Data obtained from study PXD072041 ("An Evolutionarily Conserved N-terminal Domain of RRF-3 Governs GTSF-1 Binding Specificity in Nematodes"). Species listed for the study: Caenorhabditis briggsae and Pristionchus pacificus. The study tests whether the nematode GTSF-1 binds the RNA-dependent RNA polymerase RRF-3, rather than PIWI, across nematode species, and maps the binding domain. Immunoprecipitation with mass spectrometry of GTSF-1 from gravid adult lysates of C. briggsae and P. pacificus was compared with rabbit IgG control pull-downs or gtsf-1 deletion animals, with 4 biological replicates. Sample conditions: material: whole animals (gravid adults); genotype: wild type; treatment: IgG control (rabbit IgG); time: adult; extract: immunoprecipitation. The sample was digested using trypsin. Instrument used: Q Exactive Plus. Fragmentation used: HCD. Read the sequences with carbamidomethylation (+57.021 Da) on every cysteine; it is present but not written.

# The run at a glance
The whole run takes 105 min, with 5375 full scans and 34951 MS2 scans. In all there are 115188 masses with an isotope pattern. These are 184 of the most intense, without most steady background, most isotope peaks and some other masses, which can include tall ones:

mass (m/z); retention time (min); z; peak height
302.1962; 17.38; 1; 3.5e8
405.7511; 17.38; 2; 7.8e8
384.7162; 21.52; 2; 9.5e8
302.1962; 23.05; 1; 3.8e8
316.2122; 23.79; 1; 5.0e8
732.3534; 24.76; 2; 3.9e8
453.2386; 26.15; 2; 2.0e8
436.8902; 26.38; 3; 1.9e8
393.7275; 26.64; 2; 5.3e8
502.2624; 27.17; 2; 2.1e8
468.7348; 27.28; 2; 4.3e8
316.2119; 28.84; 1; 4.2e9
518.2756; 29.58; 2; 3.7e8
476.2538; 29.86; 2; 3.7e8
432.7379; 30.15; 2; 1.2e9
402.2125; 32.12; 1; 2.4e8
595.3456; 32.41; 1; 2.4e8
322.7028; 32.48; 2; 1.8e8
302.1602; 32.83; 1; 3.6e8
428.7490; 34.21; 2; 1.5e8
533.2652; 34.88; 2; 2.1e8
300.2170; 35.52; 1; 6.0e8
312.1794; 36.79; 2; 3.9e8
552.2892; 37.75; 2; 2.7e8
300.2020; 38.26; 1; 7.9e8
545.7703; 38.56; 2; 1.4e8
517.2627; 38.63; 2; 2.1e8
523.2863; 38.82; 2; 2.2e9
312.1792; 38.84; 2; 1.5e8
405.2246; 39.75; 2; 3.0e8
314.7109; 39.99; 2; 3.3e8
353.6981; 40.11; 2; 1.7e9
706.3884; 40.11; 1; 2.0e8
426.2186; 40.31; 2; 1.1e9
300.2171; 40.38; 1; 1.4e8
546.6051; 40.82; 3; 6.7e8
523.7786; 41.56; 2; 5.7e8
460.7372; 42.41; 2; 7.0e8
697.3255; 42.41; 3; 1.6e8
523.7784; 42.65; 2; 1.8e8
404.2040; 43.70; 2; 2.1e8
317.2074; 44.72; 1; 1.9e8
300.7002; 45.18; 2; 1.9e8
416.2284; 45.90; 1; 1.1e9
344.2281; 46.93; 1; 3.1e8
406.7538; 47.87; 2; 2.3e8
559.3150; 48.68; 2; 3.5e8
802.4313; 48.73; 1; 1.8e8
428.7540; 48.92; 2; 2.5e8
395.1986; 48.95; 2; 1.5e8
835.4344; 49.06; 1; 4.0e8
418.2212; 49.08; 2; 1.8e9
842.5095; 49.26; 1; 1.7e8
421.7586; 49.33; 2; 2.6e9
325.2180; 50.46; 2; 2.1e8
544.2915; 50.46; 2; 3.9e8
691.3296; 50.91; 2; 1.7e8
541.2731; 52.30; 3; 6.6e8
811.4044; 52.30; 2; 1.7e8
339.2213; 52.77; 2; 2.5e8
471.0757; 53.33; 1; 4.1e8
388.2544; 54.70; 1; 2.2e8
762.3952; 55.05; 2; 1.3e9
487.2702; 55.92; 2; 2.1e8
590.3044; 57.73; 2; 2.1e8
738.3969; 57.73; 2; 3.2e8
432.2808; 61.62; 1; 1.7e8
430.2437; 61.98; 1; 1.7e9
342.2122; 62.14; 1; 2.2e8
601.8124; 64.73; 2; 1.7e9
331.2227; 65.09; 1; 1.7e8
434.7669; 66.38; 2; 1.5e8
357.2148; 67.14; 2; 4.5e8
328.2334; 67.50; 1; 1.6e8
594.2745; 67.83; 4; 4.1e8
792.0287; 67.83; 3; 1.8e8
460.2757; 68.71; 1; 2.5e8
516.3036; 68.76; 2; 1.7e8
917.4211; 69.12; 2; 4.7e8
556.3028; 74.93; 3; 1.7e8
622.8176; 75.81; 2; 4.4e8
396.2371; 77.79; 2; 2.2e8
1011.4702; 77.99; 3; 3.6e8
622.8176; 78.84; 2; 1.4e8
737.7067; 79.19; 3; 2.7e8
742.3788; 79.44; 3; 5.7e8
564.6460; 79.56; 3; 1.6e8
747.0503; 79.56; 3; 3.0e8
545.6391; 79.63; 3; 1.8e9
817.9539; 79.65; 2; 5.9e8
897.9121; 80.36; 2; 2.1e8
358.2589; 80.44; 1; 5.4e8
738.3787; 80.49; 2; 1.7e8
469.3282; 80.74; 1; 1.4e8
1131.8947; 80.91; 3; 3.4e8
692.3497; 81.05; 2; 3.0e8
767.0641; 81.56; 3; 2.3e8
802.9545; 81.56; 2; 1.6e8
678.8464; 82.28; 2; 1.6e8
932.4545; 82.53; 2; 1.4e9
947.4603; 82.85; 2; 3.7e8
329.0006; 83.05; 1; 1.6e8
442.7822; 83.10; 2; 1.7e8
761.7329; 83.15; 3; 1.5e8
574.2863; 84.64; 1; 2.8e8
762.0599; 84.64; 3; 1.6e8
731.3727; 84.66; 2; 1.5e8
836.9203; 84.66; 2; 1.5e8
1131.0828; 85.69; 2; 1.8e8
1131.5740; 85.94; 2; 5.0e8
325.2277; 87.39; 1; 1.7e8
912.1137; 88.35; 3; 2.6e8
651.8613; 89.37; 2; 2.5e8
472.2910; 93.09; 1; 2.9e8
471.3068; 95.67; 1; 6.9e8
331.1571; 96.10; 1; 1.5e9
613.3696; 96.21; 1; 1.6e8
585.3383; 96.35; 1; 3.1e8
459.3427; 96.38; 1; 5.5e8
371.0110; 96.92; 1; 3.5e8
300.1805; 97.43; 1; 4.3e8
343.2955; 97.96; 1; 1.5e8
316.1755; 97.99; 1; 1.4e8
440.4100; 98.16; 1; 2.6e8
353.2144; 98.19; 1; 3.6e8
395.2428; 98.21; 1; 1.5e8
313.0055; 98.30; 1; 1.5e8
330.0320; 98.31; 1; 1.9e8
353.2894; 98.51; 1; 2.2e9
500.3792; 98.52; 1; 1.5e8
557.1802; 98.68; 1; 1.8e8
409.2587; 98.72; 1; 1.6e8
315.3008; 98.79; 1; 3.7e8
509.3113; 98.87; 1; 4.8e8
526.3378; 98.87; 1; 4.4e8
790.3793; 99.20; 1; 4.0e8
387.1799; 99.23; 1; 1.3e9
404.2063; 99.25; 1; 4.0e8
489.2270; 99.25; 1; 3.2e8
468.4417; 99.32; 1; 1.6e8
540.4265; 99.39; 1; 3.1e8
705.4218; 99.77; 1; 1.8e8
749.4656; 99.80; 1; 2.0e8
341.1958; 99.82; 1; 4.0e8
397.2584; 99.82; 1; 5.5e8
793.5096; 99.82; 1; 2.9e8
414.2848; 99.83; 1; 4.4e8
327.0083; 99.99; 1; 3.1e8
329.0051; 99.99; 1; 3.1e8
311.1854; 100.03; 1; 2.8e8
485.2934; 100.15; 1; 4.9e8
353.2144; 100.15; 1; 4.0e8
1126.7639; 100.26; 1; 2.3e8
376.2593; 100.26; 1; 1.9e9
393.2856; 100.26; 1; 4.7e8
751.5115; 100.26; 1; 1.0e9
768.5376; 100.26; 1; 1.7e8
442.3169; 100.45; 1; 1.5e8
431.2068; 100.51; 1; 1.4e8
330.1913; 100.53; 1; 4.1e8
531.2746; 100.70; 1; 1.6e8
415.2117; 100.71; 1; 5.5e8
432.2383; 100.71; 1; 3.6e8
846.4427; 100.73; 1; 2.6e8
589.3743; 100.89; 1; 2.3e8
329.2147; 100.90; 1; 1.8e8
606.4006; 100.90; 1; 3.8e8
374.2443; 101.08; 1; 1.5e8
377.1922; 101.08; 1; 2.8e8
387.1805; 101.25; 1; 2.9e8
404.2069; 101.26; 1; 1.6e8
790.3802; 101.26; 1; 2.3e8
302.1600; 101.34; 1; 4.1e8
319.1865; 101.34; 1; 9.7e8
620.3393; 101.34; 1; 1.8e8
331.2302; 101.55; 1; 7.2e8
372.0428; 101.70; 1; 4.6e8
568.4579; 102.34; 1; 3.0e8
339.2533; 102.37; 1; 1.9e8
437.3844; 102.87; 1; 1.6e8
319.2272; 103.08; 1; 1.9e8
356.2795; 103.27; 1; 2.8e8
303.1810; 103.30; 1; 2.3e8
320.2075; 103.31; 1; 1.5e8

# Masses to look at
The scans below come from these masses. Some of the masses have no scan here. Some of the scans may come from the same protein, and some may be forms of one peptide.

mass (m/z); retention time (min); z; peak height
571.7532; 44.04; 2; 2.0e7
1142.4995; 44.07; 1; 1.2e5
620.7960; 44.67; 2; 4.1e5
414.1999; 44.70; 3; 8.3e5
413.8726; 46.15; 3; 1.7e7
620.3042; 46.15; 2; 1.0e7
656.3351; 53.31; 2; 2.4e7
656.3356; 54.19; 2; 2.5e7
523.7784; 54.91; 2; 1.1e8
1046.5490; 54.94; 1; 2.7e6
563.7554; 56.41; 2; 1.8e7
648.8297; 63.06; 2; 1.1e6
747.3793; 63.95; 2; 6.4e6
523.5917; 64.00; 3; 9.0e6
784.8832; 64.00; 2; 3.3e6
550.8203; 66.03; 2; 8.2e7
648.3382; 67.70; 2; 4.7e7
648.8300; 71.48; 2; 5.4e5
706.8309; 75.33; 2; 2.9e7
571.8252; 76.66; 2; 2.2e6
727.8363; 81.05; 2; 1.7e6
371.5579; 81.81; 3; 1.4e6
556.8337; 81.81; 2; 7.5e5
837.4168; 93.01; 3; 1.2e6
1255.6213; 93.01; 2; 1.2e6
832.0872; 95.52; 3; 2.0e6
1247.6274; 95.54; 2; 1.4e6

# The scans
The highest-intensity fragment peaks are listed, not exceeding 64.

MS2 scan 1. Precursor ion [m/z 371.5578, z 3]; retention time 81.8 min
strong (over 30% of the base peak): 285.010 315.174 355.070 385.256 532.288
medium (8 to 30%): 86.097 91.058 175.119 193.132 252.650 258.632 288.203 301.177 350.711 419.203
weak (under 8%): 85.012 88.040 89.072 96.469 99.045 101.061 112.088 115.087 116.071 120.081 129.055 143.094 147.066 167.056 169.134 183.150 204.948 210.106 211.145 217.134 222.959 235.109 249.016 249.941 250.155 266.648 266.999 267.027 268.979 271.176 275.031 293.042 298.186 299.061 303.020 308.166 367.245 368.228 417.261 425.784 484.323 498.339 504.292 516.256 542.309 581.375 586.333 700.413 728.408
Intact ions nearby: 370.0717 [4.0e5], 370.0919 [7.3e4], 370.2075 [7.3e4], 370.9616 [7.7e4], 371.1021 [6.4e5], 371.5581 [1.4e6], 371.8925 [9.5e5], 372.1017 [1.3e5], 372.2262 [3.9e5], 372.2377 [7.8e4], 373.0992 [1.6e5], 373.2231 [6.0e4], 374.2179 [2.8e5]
Peptide: DFRLPVPLR
How sure: 99%
Could also be: none in contention
Assignments: 175.119 [y1], 288.203 [y2], 385.256 [y3], 193.132 [y3 2+], 484.323 [y4], 581.375 [y5], 425.784 [y7 2+], 419.203 [b3], 210.106 [b3 2+], 532.288 [b4], 266.648 [b4 2+], 315.174 [b5 2+], 728.408 [b6], 271.176 [y2-NH3], 367.245 [y3-H2O], 368.228 [y3-NH3], 88.040 [a1], 235.109 [a2], 504.292 [a4], 700.413 [a6], 183.150 [internal LP-CO], 211.145 [internal LP], 417.261 [internal FRL], 86.097 [imm(L/I)], 112.088 [imm(R-NH3)], 120.081 [imm(F)]

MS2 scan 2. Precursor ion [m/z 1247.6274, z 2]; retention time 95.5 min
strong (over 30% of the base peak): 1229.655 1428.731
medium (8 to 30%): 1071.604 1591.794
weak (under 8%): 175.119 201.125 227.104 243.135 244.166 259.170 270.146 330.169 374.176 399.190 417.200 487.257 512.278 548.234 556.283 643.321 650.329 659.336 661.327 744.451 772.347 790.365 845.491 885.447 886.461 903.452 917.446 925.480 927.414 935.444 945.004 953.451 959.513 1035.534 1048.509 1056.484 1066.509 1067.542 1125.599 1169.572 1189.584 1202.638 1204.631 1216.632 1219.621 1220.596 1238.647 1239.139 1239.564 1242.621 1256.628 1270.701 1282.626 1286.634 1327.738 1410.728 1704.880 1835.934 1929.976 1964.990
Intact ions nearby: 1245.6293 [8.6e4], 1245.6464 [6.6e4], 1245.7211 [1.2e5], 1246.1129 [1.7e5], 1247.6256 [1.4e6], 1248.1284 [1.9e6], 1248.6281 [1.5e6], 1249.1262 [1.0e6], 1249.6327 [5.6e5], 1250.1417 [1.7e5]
Peptide: IESSIEMLYPEMPETLEELLK
How sure: 99%
Could also be: none in contention
Assignments: 744.451 [y6], 845.491 [y7], 1071.604 [y9], 1202.638 [y10], 1428.731 [y12], 1591.794 [y13], 1704.880 [y14], 1835.934 [y15], 1964.990 [y16], 243.135 [b2], 330.169 [b3], 417.200 [b4], 659.336 [b6], 790.365 [b7], 903.452 [b8], 1066.509 [b9], 1410.728 [y12-H2O], 399.190 [b4-H2O], 512.278 [b5-H2O], 772.347 [b7-H2O], 885.447 [b8-H2O], 1048.509 [b9-H2O], 201.125 [internal SI], 227.104 [internal PE], 374.176 [internal IEM], 487.257 [internal IEML]

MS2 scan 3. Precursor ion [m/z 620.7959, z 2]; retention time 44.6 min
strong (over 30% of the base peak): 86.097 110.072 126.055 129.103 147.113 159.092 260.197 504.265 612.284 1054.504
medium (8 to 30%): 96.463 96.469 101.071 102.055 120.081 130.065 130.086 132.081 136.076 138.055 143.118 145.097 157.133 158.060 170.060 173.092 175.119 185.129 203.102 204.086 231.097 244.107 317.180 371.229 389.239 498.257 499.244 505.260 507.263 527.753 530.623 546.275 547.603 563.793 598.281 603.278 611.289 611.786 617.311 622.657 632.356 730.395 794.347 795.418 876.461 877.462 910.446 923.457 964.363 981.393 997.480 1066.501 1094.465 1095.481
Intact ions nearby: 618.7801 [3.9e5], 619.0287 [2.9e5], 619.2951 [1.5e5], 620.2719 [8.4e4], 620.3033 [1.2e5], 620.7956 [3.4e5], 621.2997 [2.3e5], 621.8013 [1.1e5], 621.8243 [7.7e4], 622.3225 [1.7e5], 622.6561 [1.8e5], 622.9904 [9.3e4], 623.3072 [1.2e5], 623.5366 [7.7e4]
Peptide: WGSDYKN(+0.98)ELK
How sure: 99%
Could also be: none in contention
Assignments: 147.113 [y1], 260.197 [y2], 389.239 [y3], 504.265 [y4], 632.356 [y5], 795.418 [y6], 910.446 [y7], 997.480 [y8], 499.244 [y8 2+], 1054.504 [y9], 527.753 [y9 2+], 244.107 [b2], 981.393 [b8], 1094.465 [b9], 129.103 [y1-H2O], 130.086 [y1-NH3], 371.229 [y3-H2O], 964.363 [b8-NH3], 611.786 [precursor-H2O 2+], 612.284 [precursor-NH3 2+], 86.097 [imm(L/I)], 102.055 [imm(E)], 136.076 [imm(Y)], 159.092 [imm(W)]

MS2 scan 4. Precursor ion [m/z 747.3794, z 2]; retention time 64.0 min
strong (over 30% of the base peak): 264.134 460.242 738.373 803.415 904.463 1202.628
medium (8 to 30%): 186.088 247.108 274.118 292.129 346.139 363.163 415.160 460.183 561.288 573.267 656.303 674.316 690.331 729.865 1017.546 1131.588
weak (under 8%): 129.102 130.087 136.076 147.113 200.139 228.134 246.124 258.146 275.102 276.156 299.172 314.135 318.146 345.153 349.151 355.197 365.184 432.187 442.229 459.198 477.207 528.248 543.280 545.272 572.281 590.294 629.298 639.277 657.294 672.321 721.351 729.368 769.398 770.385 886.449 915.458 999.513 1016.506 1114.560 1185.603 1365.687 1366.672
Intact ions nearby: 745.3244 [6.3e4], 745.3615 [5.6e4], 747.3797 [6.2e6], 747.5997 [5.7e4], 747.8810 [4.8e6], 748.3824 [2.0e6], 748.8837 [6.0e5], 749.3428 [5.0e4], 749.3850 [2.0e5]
Peptide: QYANLTLETPSEK
How sure: 99%
Could also be: none in contention
Assignments: 147.113 [y1], 276.156 [y2], 460.242 [y4], 561.288 [y5], 690.331 [y6], 803.415 [y7], 904.463 [y8], 1017.546 [y9], 1202.628 [y11], 1365.687 [y12], 292.129 [b2], 363.163 [b3], 477.207 [b4], 590.294 [b5], 129.102 [y1-H2O], 130.087 [y1-NH3], 258.146 [y2-H2O], 442.229 [y4-H2O], 543.280 [y5-H2O], 672.321 [y6-H2O], 886.449 [y8-H2O], 1185.603 [y11-NH3], 274.118 [b2-H2O], 275.102 [b2-NH3], 345.153 [b3-H2O], 346.139 [b3-NH3], 459.198 [b4-H2O], 460.183 [b4-NH3], 572.281 [b5-H2O], 573.267 [b5-NH3], 674.316 [b6-NH3], 915.458 [b8-H2O], 1016.506 [b9-H2O], 264.134 [a2], 738.373 [precursor-H2O 2+], 186.088 [internal AN], 200.139 [internal NL-CO], 228.134 [internal NL], 299.172 [internal ANL], 314.135 [internal PSE], 349.151 [internal YAN], 136.076 [imm(Y)]

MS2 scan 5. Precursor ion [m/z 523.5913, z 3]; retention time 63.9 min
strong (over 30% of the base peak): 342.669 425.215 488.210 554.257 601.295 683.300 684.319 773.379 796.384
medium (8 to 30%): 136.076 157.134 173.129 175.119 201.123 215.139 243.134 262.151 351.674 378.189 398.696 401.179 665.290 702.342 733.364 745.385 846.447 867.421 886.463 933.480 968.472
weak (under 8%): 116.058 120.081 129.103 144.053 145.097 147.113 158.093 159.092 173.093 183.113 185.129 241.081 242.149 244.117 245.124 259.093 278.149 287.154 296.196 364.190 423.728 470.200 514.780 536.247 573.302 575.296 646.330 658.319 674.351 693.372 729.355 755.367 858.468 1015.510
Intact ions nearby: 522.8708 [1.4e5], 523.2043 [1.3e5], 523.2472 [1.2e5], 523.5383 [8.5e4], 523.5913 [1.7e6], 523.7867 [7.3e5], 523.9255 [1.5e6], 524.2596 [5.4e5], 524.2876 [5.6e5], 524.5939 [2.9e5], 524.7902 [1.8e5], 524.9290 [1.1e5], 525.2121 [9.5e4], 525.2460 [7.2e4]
Peptide: REDSITALEEYSR
How sure: 99%
Could also be: none in contention
Assignments: 175.119 [y1], 262.151 [y2], 425.215 [y3], 554.257 [y4], 683.300 [y5], 796.384 [y6], 398.696 [y6 2+], 867.421 [y7], 968.472 [y8], 401.179 [b3], 488.210 [b4], 601.295 [b5], 702.342 [b6], 351.674 [b6 2+], 773.379 [b7], 886.463 [b8], 1015.510 [b9], 158.093 [y1-NH3], 245.124 [y2-NH3], 536.247 [y4-H2O], 665.290 [y5-H2O], 470.200 [b4-H2O], 342.669 [b6-H2O 2+], 755.367 [b7-H2O], 378.189 [b7-H2O 2+], 573.302 [a5], 674.351 [a6], 745.385 [a7], 858.468 [a8], 145.097 [internal TA-CO], 157.134 [internal AL-CO], 173.093 [internal TA], 173.129 [internal SI-CO], 183.113 [internal SI-H2O], 185.129 [internal AL], 201.123 [internal SI], 215.139 [internal IT], 241.081 [internal EE-H2O], 243.134 [internal LE], 259.093 [internal EE], 136.076 [imm(Y)]

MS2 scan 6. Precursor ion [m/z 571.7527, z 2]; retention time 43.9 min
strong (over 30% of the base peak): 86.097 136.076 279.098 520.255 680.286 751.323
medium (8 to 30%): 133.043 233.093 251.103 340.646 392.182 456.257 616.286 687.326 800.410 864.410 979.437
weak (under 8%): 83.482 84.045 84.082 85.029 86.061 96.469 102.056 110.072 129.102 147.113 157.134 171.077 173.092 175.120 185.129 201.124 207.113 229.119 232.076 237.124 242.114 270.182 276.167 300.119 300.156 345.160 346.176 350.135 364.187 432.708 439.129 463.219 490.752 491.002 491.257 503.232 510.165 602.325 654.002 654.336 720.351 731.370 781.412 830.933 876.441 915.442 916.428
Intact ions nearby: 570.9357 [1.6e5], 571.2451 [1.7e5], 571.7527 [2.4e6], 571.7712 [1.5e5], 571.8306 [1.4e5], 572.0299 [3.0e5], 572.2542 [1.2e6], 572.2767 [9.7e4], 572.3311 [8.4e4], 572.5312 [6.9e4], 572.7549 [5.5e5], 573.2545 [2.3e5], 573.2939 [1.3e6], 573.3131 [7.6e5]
Peptide: YDIACPM(+15.99)TR
How sure: 99%
Could also be: none in contention
Assignments: 175.120 [y1], 276.167 [y2], 520.255 [y4], 680.286 [y5], 340.646 [y5 2+], 751.323 [y6], 864.410 [y7], 432.708 [y7 2+], 979.437 [y8], 279.098 [b2], 392.182 [b3], 463.219 [b4], 456.257 [y4-CH4SO], 503.232 [y4-NH3], 616.286 [y5-CH4SO], 687.326 [y6-CH4SO], 800.410 [y7-CH4SO], 915.442 [y8-CH4SO], 251.103 [a2], 364.187 [a3], 157.134 [internal IA-CO], 185.129 [internal IA], 201.124 [internal DI-CO], 229.119 [internal DI], 232.076 [internal AC], 300.156 [internal DIA], 345.160 [internal IAC], 86.097 [imm(L/I)], 133.043 [imm(C(cam))], 136.076 [imm(Y)]

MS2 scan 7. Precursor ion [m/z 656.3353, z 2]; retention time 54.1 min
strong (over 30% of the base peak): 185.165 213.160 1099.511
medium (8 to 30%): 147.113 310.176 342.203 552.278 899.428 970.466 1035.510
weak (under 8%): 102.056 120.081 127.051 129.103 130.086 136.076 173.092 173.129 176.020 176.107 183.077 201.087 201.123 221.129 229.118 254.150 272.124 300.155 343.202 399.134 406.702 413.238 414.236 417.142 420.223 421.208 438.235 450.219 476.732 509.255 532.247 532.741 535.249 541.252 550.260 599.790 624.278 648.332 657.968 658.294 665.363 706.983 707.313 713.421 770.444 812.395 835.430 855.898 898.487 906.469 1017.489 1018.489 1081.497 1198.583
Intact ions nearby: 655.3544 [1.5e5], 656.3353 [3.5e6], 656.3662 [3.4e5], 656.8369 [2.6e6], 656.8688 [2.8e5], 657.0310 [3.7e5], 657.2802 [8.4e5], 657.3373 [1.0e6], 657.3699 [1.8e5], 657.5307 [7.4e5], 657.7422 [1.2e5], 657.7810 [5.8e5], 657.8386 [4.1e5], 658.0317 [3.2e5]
Peptide: LVEASM(+15.99)LNQYK
How sure: 99%
Could also be: none in contention
Assignments: 147.113 [y1], 310.176 [y2], 438.235 [y3], 552.278 [y4], 665.363 [y5], 812.395 [y6], 406.702 [y6 2+], 899.428 [y7], 450.219 [y7 2+], 970.466 [y8], 1099.511 [y9], 550.260 [y9 2+], 1198.583 [y10], 599.790 [y10 2+], 213.160 [b2], 342.203 [b3], 413.238 [b4], 129.103 [y1-H2O], 130.086 [y1-NH3], 420.223 [y3-H2O], 421.208 [y3-NH3], 535.249 [y4-NH3], 648.332 [y5-NH3], 835.430 [y7-CH4SO], 906.469 [y8-CH4SO], 476.732 [y8-H2O 2+], 1035.510 [y9-CH4SO], 1081.497 [y9-H2O], 541.252 [y9-H2O 2+], 185.165 [a2], 173.092 [internal EA-CO], 183.077 [internal EA-H2O], 201.087 [internal EA], 201.123 [internal VE-CO], 229.118 [internal VE], 300.155 [internal VEA], 102.056 [imm(E)], 136.076 [imm(Y)]

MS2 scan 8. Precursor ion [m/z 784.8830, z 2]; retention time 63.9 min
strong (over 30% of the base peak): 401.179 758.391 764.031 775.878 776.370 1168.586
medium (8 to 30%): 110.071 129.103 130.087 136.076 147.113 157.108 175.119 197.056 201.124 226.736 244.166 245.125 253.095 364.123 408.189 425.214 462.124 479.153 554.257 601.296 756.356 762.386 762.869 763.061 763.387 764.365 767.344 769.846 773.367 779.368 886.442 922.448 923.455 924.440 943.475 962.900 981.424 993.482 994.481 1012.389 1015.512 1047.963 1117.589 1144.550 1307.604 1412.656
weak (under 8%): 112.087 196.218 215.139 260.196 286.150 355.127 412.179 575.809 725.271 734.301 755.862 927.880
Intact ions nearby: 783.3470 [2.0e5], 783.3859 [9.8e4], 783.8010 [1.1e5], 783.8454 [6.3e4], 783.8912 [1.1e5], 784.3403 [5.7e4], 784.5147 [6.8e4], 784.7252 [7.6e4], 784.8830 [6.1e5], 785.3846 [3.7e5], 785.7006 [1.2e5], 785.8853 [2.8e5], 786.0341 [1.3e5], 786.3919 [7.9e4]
The same neutral mass as scan 5, at another charge and at about the same time. Shared peaks include scan 5's b3, b5, b9, y1, y3 and y4.
Peptide: REDSITALEEYSR
How sure: 99%
Could also be: none in contention
Assignments: 175.119 [y1], 425.214 [y3], 554.257 [y4], 1168.586 [y10], 1412.656 [y12], 286.150 [b2], 401.179 [b3], 601.296 [b5], 1015.512 [b9], 1144.550 [b10], 1307.604 [b11], 157.108 [y1-H2O], 245.125 [y2-NH3], 408.189 [y3-NH3], 756.356 [b7-NH3], 775.878 [precursor-H2O 2+], 776.370 [precursor-NH3 2+], 201.124 [internal SI], 215.139 [internal IT], 112.087 [imm(R-NH3)], 136.076 [imm(Y)]

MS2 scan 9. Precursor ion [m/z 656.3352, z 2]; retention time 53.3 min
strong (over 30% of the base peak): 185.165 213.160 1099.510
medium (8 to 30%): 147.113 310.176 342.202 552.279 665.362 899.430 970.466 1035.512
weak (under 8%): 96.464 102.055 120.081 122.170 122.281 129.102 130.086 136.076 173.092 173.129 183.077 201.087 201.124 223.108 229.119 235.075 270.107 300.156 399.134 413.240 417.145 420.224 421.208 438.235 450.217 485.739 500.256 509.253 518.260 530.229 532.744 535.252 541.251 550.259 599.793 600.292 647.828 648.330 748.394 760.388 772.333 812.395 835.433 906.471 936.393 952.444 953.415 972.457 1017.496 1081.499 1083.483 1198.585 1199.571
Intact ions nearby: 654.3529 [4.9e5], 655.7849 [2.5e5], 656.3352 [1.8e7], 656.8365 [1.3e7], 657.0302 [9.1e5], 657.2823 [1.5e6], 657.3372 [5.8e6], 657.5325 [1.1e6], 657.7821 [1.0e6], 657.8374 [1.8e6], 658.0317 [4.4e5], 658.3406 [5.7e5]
Same precursor as scan 7. Recurring here: that scan's y6, y7, y7 2+, y8, y9, y9 2+, y10 and y10 2+.
Peptide: LVEASM(+15.99)LNQYK
How sure: 99%
Could also be: none in contention
Assignments: 147.113 [y1], 310.176 [y2], 438.235 [y3], 552.279 [y4], 665.362 [y5], 812.395 [y6], 899.430 [y7], 450.217 [y7 2+], 970.466 [y8], 485.739 [y8 2+], 1099.510 [y9], 550.259 [y9 2+], 1198.585 [y10], 599.793 [y10 2+], 213.160 [b2], 342.202 [b3], 413.240 [b4], 760.388 [b7], 129.102 [y1-H2O], 130.086 [y1-NH3], 420.224 [y3-H2O], 421.208 [y3-NH3], 535.252 [y4-NH3], 648.330 [y5-NH3], 748.394 [y6-CH4SO], 835.433 [y7-CH4SO], 906.471 [y8-CH4SO], 1035.512 [y9-CH4SO], 1081.499 [y9-H2O], 518.260 [y9-CH4SO 2+], 541.251 [y9-H2O 2+], 185.165 [a2], 173.092 [internal EA-CO], 183.077 [internal EA-H2O], 201.087 [internal EA], 201.124 [internal VE-CO], 229.119 [internal VE], 235.075 [internal SM(+15.99)], 300.156 [internal VEA], 102.055 [imm(E)], 136.076 [imm(Y)], 600.292 [y10 2+ M+1]

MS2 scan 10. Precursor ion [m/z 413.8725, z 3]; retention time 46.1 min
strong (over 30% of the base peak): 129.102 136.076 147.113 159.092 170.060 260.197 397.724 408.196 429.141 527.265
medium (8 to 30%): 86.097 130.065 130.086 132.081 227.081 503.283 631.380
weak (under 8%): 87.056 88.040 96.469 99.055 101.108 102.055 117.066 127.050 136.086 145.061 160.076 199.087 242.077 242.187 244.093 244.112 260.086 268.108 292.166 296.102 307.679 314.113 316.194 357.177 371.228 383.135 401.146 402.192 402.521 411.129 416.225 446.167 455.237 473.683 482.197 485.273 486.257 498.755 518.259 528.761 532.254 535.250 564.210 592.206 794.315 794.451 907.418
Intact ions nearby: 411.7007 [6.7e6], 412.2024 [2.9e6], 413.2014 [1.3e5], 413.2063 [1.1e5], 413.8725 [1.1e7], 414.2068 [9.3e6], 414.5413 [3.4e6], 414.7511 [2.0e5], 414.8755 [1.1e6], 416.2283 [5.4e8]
Compared with scan 3, the neutral mass is about 0.98 Da lighter. Recurring here: that scan's b2, y1 and y2. Moved by the same mass, divided by the ion's charge: that scan's y4 to 503.283, y5 to 631.380, y8 2+ to 498.755, y9 2+ to 527.265.
Peptide: WGSDYKNELK
How sure: 99%
Could also be: none in contention
Assignments: 147.113 [y1], 260.197 [y2], 503.283 [y4], 631.380 [y5], 316.194 [y5 2+], 397.724 [y6 2+], 455.237 [y7 2+], 498.755 [y8 2+], 527.265 [y9 2+], 244.112 [b2], 446.167 [b4], 129.102 [y1-H2O], 130.086 [y1-NH3], 242.187 [y2-H2O], 371.228 [y3-H2O], 485.273 [y4-H2O], 486.257 [y4-NH3], 307.679 [y5-NH3 2+], 518.259 [y9-H2O 2+], 482.197 [b8-NH3 2+], 408.196 [precursor-NH3 3+], 117.066 [internal GS-CO], 127.050 [internal GS-H2O], 145.061 [internal GS], 242.077 [internal GSD-H2O], 244.093 [internal NE], 260.086 [internal GSD], 292.166 [internal YK], 357.177 [internal NEL], 535.250 [internal YKNE], 86.097 [imm(L/I)], 87.056 [imm(N)], 88.040 [imm(D)], 101.108 [imm(K)], 102.055 [imm(E)], 136.076 [imm(Y)], 159.092 [imm(W)]

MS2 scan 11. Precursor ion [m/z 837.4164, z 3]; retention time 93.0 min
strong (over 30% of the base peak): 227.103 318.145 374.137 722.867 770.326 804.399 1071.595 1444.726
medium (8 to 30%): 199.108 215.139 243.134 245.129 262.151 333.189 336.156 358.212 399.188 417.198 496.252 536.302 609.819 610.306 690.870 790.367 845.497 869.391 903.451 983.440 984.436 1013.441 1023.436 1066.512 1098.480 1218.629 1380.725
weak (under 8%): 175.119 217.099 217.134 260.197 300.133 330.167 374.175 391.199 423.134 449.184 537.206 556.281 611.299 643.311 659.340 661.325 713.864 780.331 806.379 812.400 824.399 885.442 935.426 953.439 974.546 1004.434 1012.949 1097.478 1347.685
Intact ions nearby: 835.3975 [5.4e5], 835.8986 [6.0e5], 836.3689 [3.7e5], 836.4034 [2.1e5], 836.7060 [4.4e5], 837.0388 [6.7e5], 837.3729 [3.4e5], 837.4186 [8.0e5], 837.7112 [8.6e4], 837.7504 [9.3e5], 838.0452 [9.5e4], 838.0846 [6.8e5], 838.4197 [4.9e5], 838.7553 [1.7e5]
Relative to scan 2, this peptide measures about 15.99 Da heavier. Recurring here: that scan's b2, b3, b4, b7, b8, b9, y7 and y9. Moved by the same mass: that scan's y10 to 1218.629, y12 to 1444.726.
Peptide: IESSIEMLYPEM(+15.99)PETLEELLK
How sure: 98%
Could also be: none in contention
Assignments: 260.197 [y2], 845.497 [y7], 974.546 [y8], 1071.595 [y9], 536.302 [y9 2+], 1218.629 [y10], 609.819 [y10 2+], 1347.685 [y11], 1444.726 [y12], 722.867 [y12 2+], 804.399 [y13 2+], 243.134 [b2], 330.167 [b3], 417.198 [b4], 790.367 [b7], 903.451 [b8], 1066.512 [b9], 1380.725 [y12-CH4SO], 690.870 [y12-CH4SO 2+], 713.864 [y12-H2O 2+], 399.188 [b4-H2O], 885.442 [b8-H2O], 215.139 [a2], 199.108 [internal PE-CO], 227.103 [internal PE], 374.137 [internal PEM(+15.99)], 374.175 [internal IEM], 537.206 [internal YPEM(+15.99)]

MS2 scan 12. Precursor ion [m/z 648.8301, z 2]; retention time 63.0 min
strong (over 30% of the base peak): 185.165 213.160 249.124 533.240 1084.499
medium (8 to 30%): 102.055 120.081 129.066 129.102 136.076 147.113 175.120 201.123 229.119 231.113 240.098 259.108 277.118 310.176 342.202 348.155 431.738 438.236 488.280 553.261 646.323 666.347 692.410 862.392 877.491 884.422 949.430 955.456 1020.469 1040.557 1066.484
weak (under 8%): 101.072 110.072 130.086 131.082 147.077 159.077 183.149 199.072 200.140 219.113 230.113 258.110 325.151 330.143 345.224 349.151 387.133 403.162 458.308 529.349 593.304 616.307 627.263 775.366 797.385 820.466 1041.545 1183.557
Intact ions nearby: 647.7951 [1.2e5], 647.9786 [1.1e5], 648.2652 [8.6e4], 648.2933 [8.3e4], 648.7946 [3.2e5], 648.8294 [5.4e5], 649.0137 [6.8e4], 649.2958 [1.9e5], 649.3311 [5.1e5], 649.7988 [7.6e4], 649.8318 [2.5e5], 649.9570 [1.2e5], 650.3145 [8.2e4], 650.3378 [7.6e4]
Relative to scan 9, this peptide measures about 15.01 Da lighter. Recurring here: that scan's b2, b3, y1, y2 and y3. Shifted by that mass: scan 9's y6 to 797.385, y7 to 884.422, y8 to 955.456, y9 to 1084.499, y10 to 1183.557.
Peptide: LVEASMLN(+0.98)QYK
How sure: 98%
Could also be: none in contention
Assignments: 147.113 [y1], 310.176 [y2], 438.236 [y3], 553.261 [y4], 666.347 [y5], 797.385 [y6], 884.422 [y7], 955.456 [y8], 1084.499 [y9], 1183.557 [y10], 213.160 [b2], 342.202 [b3], 129.102 [y1-H2O], 130.086 [y1-NH3], 1066.484 [y9-H2O], 185.165 [a2], 131.082 [internal AS-CO], 159.077 [internal AS], 201.123 [internal VE-CO], 229.119 [internal VE], 101.072 [imm(Q)], 102.055 [imm(E)], 136.076 [imm(Y)]

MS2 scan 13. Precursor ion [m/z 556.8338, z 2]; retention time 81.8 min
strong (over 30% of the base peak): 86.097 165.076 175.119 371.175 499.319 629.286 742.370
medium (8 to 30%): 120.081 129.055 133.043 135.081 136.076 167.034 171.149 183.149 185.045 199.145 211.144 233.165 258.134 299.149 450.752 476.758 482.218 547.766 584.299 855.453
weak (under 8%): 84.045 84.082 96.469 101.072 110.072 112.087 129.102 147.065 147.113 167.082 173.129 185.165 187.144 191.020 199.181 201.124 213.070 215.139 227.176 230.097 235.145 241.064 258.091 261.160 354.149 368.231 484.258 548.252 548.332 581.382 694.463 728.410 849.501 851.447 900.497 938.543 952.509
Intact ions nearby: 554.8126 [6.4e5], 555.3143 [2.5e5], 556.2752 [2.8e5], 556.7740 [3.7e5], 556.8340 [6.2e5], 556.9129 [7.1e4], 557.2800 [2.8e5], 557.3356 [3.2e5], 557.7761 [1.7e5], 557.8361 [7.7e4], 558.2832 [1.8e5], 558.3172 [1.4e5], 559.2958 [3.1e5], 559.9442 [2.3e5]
Same neutral mass as scan 1, at another charge and at about the same time. The peaks in common include that scan's b6, y1 and y5.
Peptide: DFRLPVPLR
How sure: 95%
Could also be: none in contention
Assignments: 175.119 [y1], 581.382 [y5], 694.463 [y6], 499.319 [y8 2+], 728.410 [b6], 938.543 [b8], 368.231 [y3-NH3], 258.134 [b4-NH3 2+], 86.097 [imm(L/I)], 112.087 [imm(R-NH3)], 120.081 [imm(F)]

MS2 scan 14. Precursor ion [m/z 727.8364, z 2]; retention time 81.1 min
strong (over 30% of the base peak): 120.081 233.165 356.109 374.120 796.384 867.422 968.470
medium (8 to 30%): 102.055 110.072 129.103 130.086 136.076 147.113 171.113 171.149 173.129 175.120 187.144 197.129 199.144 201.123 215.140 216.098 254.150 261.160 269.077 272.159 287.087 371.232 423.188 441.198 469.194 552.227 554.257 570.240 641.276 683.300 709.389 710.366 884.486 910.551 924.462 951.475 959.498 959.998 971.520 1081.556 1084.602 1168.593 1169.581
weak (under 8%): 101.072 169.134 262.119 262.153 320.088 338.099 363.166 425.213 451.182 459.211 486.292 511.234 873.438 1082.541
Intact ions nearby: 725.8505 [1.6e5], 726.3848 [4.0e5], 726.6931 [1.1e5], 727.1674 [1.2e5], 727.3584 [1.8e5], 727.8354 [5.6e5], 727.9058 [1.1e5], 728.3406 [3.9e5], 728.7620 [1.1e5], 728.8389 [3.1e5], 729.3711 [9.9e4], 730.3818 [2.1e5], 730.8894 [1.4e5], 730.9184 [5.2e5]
Relative to scan 8, this peptide measures about 114.09 Da lighter. The peaks in common include scan 8's y1, y3, y4 and y10. Moved by the same mass: scan 8's b3 to 287.087 (b2 here).
Peptide: (+42.01)-EDSITALEEYSR
How sure: 85%
Could also be: none in contention
Assignments: 175.120 [y1], 262.153 [y2], 425.213 [y3], 554.257 [y4], 683.300 [y5], 796.384 [y6], 867.422 [y7], 968.470 [y8], 1081.556 [y9], 1168.593 [y10], 287.087 [b2], 374.120 [b3], 269.077 [b2-H2O], 356.109 [b3-H2O], 469.194 [b4-H2O], 570.240 [b5-H2O], 641.276 [b6-H2O], 173.129 [internal SI-CO], 187.144 [internal IT-CO], 197.129 [internal IT-H2O], 201.123 [internal SI], 215.140 [internal IT], 102.055 [imm(E)], 136.076 [imm(Y)]

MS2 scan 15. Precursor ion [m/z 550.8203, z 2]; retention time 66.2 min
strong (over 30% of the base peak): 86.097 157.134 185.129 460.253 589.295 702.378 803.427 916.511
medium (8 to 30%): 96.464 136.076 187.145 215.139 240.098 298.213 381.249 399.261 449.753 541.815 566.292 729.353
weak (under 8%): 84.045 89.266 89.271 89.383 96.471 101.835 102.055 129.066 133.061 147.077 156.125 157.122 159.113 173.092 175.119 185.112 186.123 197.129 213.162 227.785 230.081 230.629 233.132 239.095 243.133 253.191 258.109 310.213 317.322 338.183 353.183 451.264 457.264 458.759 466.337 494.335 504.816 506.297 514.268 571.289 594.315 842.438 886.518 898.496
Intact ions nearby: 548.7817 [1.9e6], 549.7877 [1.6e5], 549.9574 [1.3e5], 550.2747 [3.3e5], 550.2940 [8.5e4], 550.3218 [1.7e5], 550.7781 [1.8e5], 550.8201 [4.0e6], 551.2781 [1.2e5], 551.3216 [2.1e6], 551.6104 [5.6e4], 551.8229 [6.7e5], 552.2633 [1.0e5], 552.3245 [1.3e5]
Peptide: AILTIEPSTR
How sure: 50%
Could also be: ALLTIEPSTR [50%]
Assignments under the best match: 175.119 [y1], 460.253 [y4], 589.295 [y5], 702.378 [y6], 803.427 [y7], 916.511 [y8], 458.759 [y8 2+], 185.129 [b2], 298.213 [b3], 399.261 [b4], 571.289 [y5-H2O], 898.496 [y8-H2O], 449.753 [y8-H2O 2+], 506.297 [y9-H2O 2+], 381.249 [b4-H2O], 494.335 [b5-H2O], 157.134 [a2], 541.815 [precursor-H2O 2+], 187.145 [internal LT-CO], 197.129 [internal LT-H2O], 215.139 [internal LT], 243.133 [internal IE], 457.264 [internal LTIE], 84.045 [imm(E-H2O)], 86.097 [imm(L/I)], 102.055 [imm(E)]

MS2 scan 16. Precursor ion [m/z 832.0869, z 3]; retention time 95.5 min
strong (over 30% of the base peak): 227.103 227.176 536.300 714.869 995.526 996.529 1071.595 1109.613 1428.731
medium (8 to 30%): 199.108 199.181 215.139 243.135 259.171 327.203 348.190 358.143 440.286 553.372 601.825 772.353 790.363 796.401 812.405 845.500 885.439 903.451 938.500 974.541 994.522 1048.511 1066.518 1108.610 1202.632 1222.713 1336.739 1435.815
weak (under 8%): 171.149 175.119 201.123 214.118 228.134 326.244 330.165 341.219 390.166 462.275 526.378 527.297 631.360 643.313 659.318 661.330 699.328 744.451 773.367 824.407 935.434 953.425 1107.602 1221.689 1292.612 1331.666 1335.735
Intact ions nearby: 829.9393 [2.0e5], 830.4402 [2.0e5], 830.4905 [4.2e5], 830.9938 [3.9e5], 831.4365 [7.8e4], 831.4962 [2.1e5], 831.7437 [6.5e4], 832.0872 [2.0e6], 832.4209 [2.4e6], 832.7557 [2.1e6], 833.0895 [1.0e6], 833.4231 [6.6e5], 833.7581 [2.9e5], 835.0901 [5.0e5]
Same neutral mass as scan 2, at another charge and at about the same time. Shared peaks include scan 2's b7, b8, b9, y6, y7, y9, y10 and y12.
Peptide: IESSIEMLYPEMPETLEELLK
How sure: 99%
Could also be: none in contention
Assignments: 631.360 [y5], 744.451 [y6], 845.500 [y7], 974.541 [y8], 1071.595 [y9], 536.300 [y9 2+], 1202.632 [y10], 601.825 [y10 2+], 1331.666 [y11], 1428.731 [y12], 714.869 [y12 2+], 796.401 [y13 2+], 243.135 [b2], 330.165 [b3], 659.318 [b6], 790.363 [b7], 903.451 [b8], 1066.518 [b9], 1292.612 [b11], 527.297 [y9-H2O 2+], 772.353 [b7-H2O], 885.439 [b8-H2O], 1048.511 [b9-H2O], 215.139 [a2], 199.108 [internal PE-CO], 199.181 [internal LL-CO], 201.123 [internal SI], 227.103 [internal PE], 227.176 [internal LL], 358.143 [internal PEM], 390.166 [internal YPE]

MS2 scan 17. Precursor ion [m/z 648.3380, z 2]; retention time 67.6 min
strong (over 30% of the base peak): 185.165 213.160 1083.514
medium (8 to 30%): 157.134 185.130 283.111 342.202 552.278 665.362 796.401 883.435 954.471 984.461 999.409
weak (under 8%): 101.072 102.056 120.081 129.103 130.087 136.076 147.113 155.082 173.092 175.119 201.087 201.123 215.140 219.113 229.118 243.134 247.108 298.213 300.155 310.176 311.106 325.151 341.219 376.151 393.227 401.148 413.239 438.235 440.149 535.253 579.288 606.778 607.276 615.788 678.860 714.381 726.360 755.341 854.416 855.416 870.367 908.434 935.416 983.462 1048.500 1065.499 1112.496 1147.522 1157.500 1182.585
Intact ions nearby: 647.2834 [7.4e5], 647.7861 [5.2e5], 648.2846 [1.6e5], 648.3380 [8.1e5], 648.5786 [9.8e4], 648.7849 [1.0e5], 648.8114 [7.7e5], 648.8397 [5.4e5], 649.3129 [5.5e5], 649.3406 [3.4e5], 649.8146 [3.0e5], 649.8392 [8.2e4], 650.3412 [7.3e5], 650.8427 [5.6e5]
Relative to scan 12, this peptide measures about 0.98 Da lighter. The peaks in common include that scan's b2, b3, y1, y2 and y3. Moved by the same mass: scan 12's y4 to 552.278, y5 to 665.362, y6 to 796.401, y7 to 883.435, y8 to 954.471.
Peptide: LVEASMLNQYK
How sure: 99%
Could also be: none in contention
Assignments: 147.113 [y1], 310.176 [y2], 438.235 [y3], 552.278 [y4], 665.362 [y5], 796.401 [y6], 883.435 [y7], 954.471 [y8], 1083.514 [y9], 1182.585 [y10], 213.160 [b2], 342.202 [b3], 413.239 [b4], 129.103 [y1-H2O], 130.087 [y1-NH3], 535.253 [y4-NH3], 1065.499 [y9-H2O], 185.165 [a2], 173.092 [internal EA-CO], 201.087 [internal EA], 201.123 [internal VE-CO], 229.118 [internal VE], 300.155 [internal VEA], 101.072 [imm(Q)], 102.056 [imm(E)], 136.076 [imm(Y)]
Looks chimeric with: ALIEDGFAM(+15.99)ADK (2+, m/z 648.81): 185.130 [b2], 298.213 [b3], 755.341 [y7], 870.367 [y8], 999.409 [y9], 1112.496 [y10]

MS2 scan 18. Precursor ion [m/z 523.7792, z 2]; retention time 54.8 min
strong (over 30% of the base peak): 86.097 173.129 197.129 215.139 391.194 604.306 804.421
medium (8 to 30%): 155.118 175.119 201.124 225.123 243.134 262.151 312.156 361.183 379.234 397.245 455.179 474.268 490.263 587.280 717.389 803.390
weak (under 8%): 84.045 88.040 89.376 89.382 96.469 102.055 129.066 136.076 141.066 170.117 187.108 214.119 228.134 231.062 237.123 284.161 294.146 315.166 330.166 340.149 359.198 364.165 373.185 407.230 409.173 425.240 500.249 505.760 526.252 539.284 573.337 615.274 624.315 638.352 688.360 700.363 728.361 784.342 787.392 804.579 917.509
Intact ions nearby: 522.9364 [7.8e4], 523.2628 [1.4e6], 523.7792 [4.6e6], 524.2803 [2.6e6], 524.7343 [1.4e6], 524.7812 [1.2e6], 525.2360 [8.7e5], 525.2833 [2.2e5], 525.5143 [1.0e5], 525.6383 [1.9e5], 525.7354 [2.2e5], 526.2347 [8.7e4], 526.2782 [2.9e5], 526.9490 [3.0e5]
Peptide: ELSINVESR
How sure: 99%
Could also be: none in contention
Assignments: 175.119 [y1], 262.151 [y2], 391.194 [y3], 490.263 [y4], 604.306 [y5], 717.389 [y6], 359.198 [y6 2+], 804.421 [y7], 917.509 [y8], 243.134 [b2], 330.166 [b3], 373.185 [y3-H2O], 237.123 [y4-NH3 2+], 587.280 [y5-NH3], 294.146 [y5-NH3 2+], 700.363 [y6-NH3], 787.392 [y7-NH3], 225.123 [b2-H2O], 312.156 [b3-H2O], 425.240 [b4-H2O], 539.284 [b5-H2O], 638.352 [b6-H2O], 102.055 [a1], 215.139 [a2], 173.129 [internal LS-CO], 201.124 [internal LS], 214.119 [internal NV], 228.134 [internal IN], 315.166 [internal SIN], 84.045 [imm(E-H2O)], 86.097 [imm(L/I)]

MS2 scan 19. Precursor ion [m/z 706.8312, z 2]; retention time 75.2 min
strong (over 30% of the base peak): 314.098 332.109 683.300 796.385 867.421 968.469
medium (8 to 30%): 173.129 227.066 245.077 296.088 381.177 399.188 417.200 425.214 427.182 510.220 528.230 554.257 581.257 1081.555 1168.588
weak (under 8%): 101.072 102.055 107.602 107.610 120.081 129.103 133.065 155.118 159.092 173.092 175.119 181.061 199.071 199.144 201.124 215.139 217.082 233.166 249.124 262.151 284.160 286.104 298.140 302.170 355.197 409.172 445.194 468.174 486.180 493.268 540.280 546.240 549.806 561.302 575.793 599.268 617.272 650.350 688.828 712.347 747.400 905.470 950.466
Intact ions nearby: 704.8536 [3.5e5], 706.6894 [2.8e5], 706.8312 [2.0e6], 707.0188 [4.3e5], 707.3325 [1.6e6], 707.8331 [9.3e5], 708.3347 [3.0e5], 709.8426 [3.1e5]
Relative to scan 14, this peptide measures about 42.01 Da lighter. Shared peaks include scan 14's y3, y4, y5, y6, y7, y8, y9 and y10. Shifted by that mass: that scan's b2 to 245.077, b3 to 332.109.
Peptide: EDSITALEEYSR
How sure: 99%
Could also be: none in contention
Assignments: 175.119 [y1], 262.151 [y2], 425.214 [y3], 554.257 [y4], 683.300 [y5], 796.385 [y6], 867.421 [y7], 968.469 [y8], 1081.555 [y9], 1168.588 [y10], 245.077 [b2], 332.109 [b3], 445.194 [b4], 546.240 [b5], 617.272 [b6], 950.466 [y8-H2O], 575.793 [y10-H2O 2+], 227.066 [b2-H2O], 314.098 [b3-H2O], 427.182 [b4-H2O], 528.230 [b5-H2O], 599.268 [b6-H2O], 712.347 [b7-H2O], 102.055 [a1], 217.082 [a2], 417.200 [a4], 173.092 [internal TA], 173.129 [internal SI-CO], 201.124 [internal SI], 215.139 [internal IT], 284.160 [internal SIT-H2O], 302.170 [internal SIT]

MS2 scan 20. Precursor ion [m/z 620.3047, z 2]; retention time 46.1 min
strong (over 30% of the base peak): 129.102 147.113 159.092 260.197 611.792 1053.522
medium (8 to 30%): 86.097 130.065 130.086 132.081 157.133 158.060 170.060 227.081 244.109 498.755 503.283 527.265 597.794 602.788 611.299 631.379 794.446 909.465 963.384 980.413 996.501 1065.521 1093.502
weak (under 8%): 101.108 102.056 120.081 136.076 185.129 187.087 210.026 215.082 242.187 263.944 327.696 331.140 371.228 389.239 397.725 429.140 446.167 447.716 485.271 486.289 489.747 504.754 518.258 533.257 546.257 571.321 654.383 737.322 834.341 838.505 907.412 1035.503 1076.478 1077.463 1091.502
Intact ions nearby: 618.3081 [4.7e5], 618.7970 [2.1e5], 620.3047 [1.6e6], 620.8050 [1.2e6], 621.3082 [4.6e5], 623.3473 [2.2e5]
The same neutral mass as scan 10, in a different charge state and at about the same time. Recurring here: that scan's b4, y1, y2, y4, y5, y6 2+, y8 2+ and y9 2+.
Peptide: WGSDYKNELK
How sure: 99%
Could also be: none in contention
Assignments: 147.113 [y1], 260.197 [y2], 389.239 [y3], 503.283 [y4], 631.379 [y5], 794.446 [y6], 397.725 [y6 2+], 909.465 [y7], 996.501 [y8], 498.755 [y8 2+], 1053.522 [y9], 527.265 [y9 2+], 244.109 [b2], 331.140 [b3], 446.167 [b4], 737.322 [b6], 980.413 [b8], 1093.502 [b9], 129.102 [y1-H2O], 130.086 [y1-NH3], 242.187 [y2-H2O], 371.228 [y3-H2O], 485.271 [y4-H2O], 489.747 [y8-H2O 2+], 1035.503 [y9-H2O], 518.258 [y9-H2O 2+], 834.341 [b7-NH3], 963.384 [b8-NH3], 1076.478 [b9-NH3], 611.299 [precursor-H2O 2+], 611.792 [precursor-NH3 2+], 86.097 [imm(L/I)], 101.108 [imm(K)], 102.056 [imm(E)], 136.076 [imm(Y)], 159.092 [imm(W)]

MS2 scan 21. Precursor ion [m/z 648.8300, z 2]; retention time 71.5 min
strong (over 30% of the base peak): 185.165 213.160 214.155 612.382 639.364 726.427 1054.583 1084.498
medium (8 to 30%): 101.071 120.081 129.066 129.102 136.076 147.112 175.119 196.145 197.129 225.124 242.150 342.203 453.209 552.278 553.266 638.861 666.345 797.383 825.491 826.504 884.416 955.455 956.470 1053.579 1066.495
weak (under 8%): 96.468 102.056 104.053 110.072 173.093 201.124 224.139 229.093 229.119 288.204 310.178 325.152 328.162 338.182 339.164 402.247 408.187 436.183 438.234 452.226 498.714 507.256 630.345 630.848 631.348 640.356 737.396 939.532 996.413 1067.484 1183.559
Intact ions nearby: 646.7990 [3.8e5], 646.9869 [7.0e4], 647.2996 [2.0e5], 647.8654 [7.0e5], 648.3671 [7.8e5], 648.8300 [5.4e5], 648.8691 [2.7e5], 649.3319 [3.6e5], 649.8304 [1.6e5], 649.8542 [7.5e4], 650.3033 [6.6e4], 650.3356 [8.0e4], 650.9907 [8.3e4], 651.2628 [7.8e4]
Same precursor as scan 12, but 9 min later. Recurring here: that scan's y3, y4, y5, y6, y7, y8, y9 and y10.
Peptide: LVEASMLN(+0.98)QYK
How sure: 95%
Could also be: none in contention
Assignments: 147.112 [y1], 310.178 [y2], 438.234 [y3], 553.266 [y4], 666.345 [y5], 797.383 [y6], 884.416 [y7], 955.455 [y8], 1084.498 [y9], 1183.559 [y10], 213.160 [b2], 342.203 [b3], 129.102 [y1-H2O], 1066.495 [y9-H2O], 1067.484 [y9-NH3], 185.165 [a2], 101.071 [imm(Q)], 102.056 [imm(E)], 104.053 [imm(M)], 136.076 [imm(Y)]

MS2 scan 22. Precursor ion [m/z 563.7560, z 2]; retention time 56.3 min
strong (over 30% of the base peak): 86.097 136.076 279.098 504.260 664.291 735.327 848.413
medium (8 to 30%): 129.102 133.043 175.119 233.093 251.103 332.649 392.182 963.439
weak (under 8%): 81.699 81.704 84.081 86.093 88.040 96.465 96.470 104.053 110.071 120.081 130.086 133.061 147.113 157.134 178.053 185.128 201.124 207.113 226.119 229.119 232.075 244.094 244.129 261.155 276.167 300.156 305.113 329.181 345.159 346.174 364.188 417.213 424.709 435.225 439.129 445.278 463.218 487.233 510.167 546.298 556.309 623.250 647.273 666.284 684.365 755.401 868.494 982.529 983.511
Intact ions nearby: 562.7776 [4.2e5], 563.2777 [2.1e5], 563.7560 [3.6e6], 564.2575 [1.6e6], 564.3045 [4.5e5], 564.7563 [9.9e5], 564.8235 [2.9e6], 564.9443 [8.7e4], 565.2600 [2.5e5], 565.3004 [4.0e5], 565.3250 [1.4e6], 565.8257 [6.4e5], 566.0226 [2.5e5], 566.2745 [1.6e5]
Against scan 6, this peptide measures about 15.99 Da lighter. The peaks in common include that scan's b2, b3, b4, y1 and y2. Moved by the same mass, divided by the ion's charge: that scan's y4 to 504.260, y5 to 664.291, y5 2+ to 332.649, y6 to 735.327, y7 to 848.413.
Peptide: YDIACPMTR
How sure: 99%
Could also be: none in contention
Assignments: 175.119 [y1], 276.167 [y2], 504.260 [y4], 664.291 [y5], 332.649 [y5 2+], 735.327 [y6], 848.413 [y7], 424.709 [y7 2+], 963.439 [y8], 279.098 [b2], 392.182 [b3], 463.218 [b4], 623.250 [b5], 487.233 [y4-NH3], 251.103 [a2], 364.188 [a3], 435.225 [a4], 157.134 [internal IA-CO], 185.128 [internal IA], 201.124 [internal DI-CO], 229.119 [internal DI], 232.075 [internal AC], 300.156 [internal DIA], 345.159 [internal IAC], 86.097 [imm(L/I)], 88.040 [imm(D)], 104.053 [imm(M)], 133.043 [imm(C(cam))], 136.076 [imm(Y)]

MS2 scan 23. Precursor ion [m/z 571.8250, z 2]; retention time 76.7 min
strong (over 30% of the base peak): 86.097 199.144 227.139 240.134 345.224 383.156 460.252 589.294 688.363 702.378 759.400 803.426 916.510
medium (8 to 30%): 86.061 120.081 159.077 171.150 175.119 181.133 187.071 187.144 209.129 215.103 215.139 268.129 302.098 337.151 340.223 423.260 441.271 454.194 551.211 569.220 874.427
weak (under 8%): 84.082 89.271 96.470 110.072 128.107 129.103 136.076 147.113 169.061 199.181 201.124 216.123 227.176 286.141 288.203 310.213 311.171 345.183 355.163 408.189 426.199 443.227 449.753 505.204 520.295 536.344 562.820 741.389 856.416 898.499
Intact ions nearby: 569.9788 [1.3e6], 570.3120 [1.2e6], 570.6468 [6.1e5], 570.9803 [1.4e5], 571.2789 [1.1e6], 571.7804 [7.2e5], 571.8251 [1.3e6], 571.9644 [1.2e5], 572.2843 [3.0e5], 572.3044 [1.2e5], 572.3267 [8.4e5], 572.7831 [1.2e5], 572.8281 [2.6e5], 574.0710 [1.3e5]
Peptide: (+42.01)-AILTIEPSTR
How sure: 40%
Could also be: (+42.01)-ALLTIEPSTR [40%]
Assignments under the best match: 175.119 [y1], 460.252 [y4], 589.294 [y5], 702.378 [y6], 803.426 [y7], 916.510 [y8], 227.139 [b2], 340.223 [b3], 441.271 [b4], 443.227 [y4-NH3], 898.499 [y8-H2O], 449.753 [y8-H2O 2+], 209.129 [b2-H2O], 423.260 [b4-H2O], 536.344 [b5-H2O], 86.061 [a1], 199.144 [a2], 562.820 [precursor-H2O 2+], 187.144 [internal LT-CO], 199.181 [internal IL-CO], 215.139 [internal LT], 227.176 [internal IL], 268.129 [internal PST-H2O], 286.141 [internal PST], 86.097 [imm(L/I)]

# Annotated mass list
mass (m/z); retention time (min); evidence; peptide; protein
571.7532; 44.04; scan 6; YDIACPM(+15.99)TR; Vit-6 (A0A2A6BXK3)
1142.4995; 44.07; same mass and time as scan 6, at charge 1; YDIACPM(+15.99)TR; Vit-6 (A0A2A6BXK3)
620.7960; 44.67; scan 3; WGSDYKN(+0.98)ELK; Vit-6 (A0A2A6BXK3)
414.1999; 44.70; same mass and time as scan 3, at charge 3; WGSDYKN(+0.98)ELK; Vit-6 (A0A2A6BXK3)
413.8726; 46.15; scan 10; WGSDYKNELK; Vit-6 (A0A2A6BXK3)
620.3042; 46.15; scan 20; WGSDYKNELK; Vit-6 (A0A2A6BXK3)
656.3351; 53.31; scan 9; LVEASM(+15.99)LNQYK; Vit-6 (A0A2A6BXK3)
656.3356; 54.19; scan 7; LVEASM(+15.99)LNQYK; Vit-6 (A0A2A6BXK3)
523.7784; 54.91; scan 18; ELSINVESR; Vit-6 (A0A2A6BXK3)
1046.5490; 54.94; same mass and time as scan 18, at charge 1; ELSINVESR; Vit-6 (A0A2A6BXK3)
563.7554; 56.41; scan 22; YDIACPMTR; Vit-6 (A0A2A6BXK3)
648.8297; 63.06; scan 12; LVEASMLN(+0.98)QYK; Vit-6 (A0A2A6BXK3)
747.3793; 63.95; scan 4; QYANLTLETPSEK; Vit-6 (A0A2A6BXK3)
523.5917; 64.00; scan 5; REDSITALEEYSR; Vit-6 (A0A2A6BXK3)
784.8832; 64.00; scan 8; REDSITALEEYSR; Vit-6 (A0A2A6BXK3)
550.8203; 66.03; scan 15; AILTIEPSTR (I or L uncertain); Vit-6 (A0A2A6BXK3)
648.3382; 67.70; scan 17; LVEASMLNQYK; Vit-6 (A0A2A6BXK3)
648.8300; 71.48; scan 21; LVEASMLN(+0.98)QYK; Vit-6 (A0A2A6BXK3)
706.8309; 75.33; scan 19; EDSITALEEYSR; Vit-6 (A0A2A6BXK3)
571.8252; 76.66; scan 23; (+42.01)-AILTIEPSTR (I or L uncertain); Vit-6 (A0A2A6BXK3)
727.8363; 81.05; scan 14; (+42.01)-EDSITALEEYSR; Vit-6 (A0A2A6BXK3)
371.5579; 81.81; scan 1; DFRLPVPLR; Vit-6 (A0A2A6BXK3)
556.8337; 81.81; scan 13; DFRLPVPLR; Vit-6 (A0A2A6BXK3)
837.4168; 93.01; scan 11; IESSIEMLYPEM(+15.99)PETLEELLK; Vit-6 (A0A2A6BXK3)
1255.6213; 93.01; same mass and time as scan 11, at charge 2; IESSIEMLYPEM(+15.99)PETLEELLK; Vit-6 (A0A2A6BXK3)
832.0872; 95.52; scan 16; IESSIEMLYPEMPETLEELLK; Vit-6 (A0A2A6BXK3)
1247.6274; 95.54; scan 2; IESSIEMLYPEMPETLEELLK; Vit-6 (A0A2A6BXK3)

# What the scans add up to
- Scans 1, 2, 3, 4, 5, 6, 7, 8, 9, 10, 11, 12, 13, 14, 15, 16, 17, 18, 19, 20, 21, 22 and 23: 10 peptides of Vit-6 (WBGene00278499, A0A2A6BXK3, Pristionchus pacificus). These scans cover residues 1209-1229, 1234-1252, 1275-1298, 1303-1311, 1344-1366 and 1371-1379 of its 1720 residues.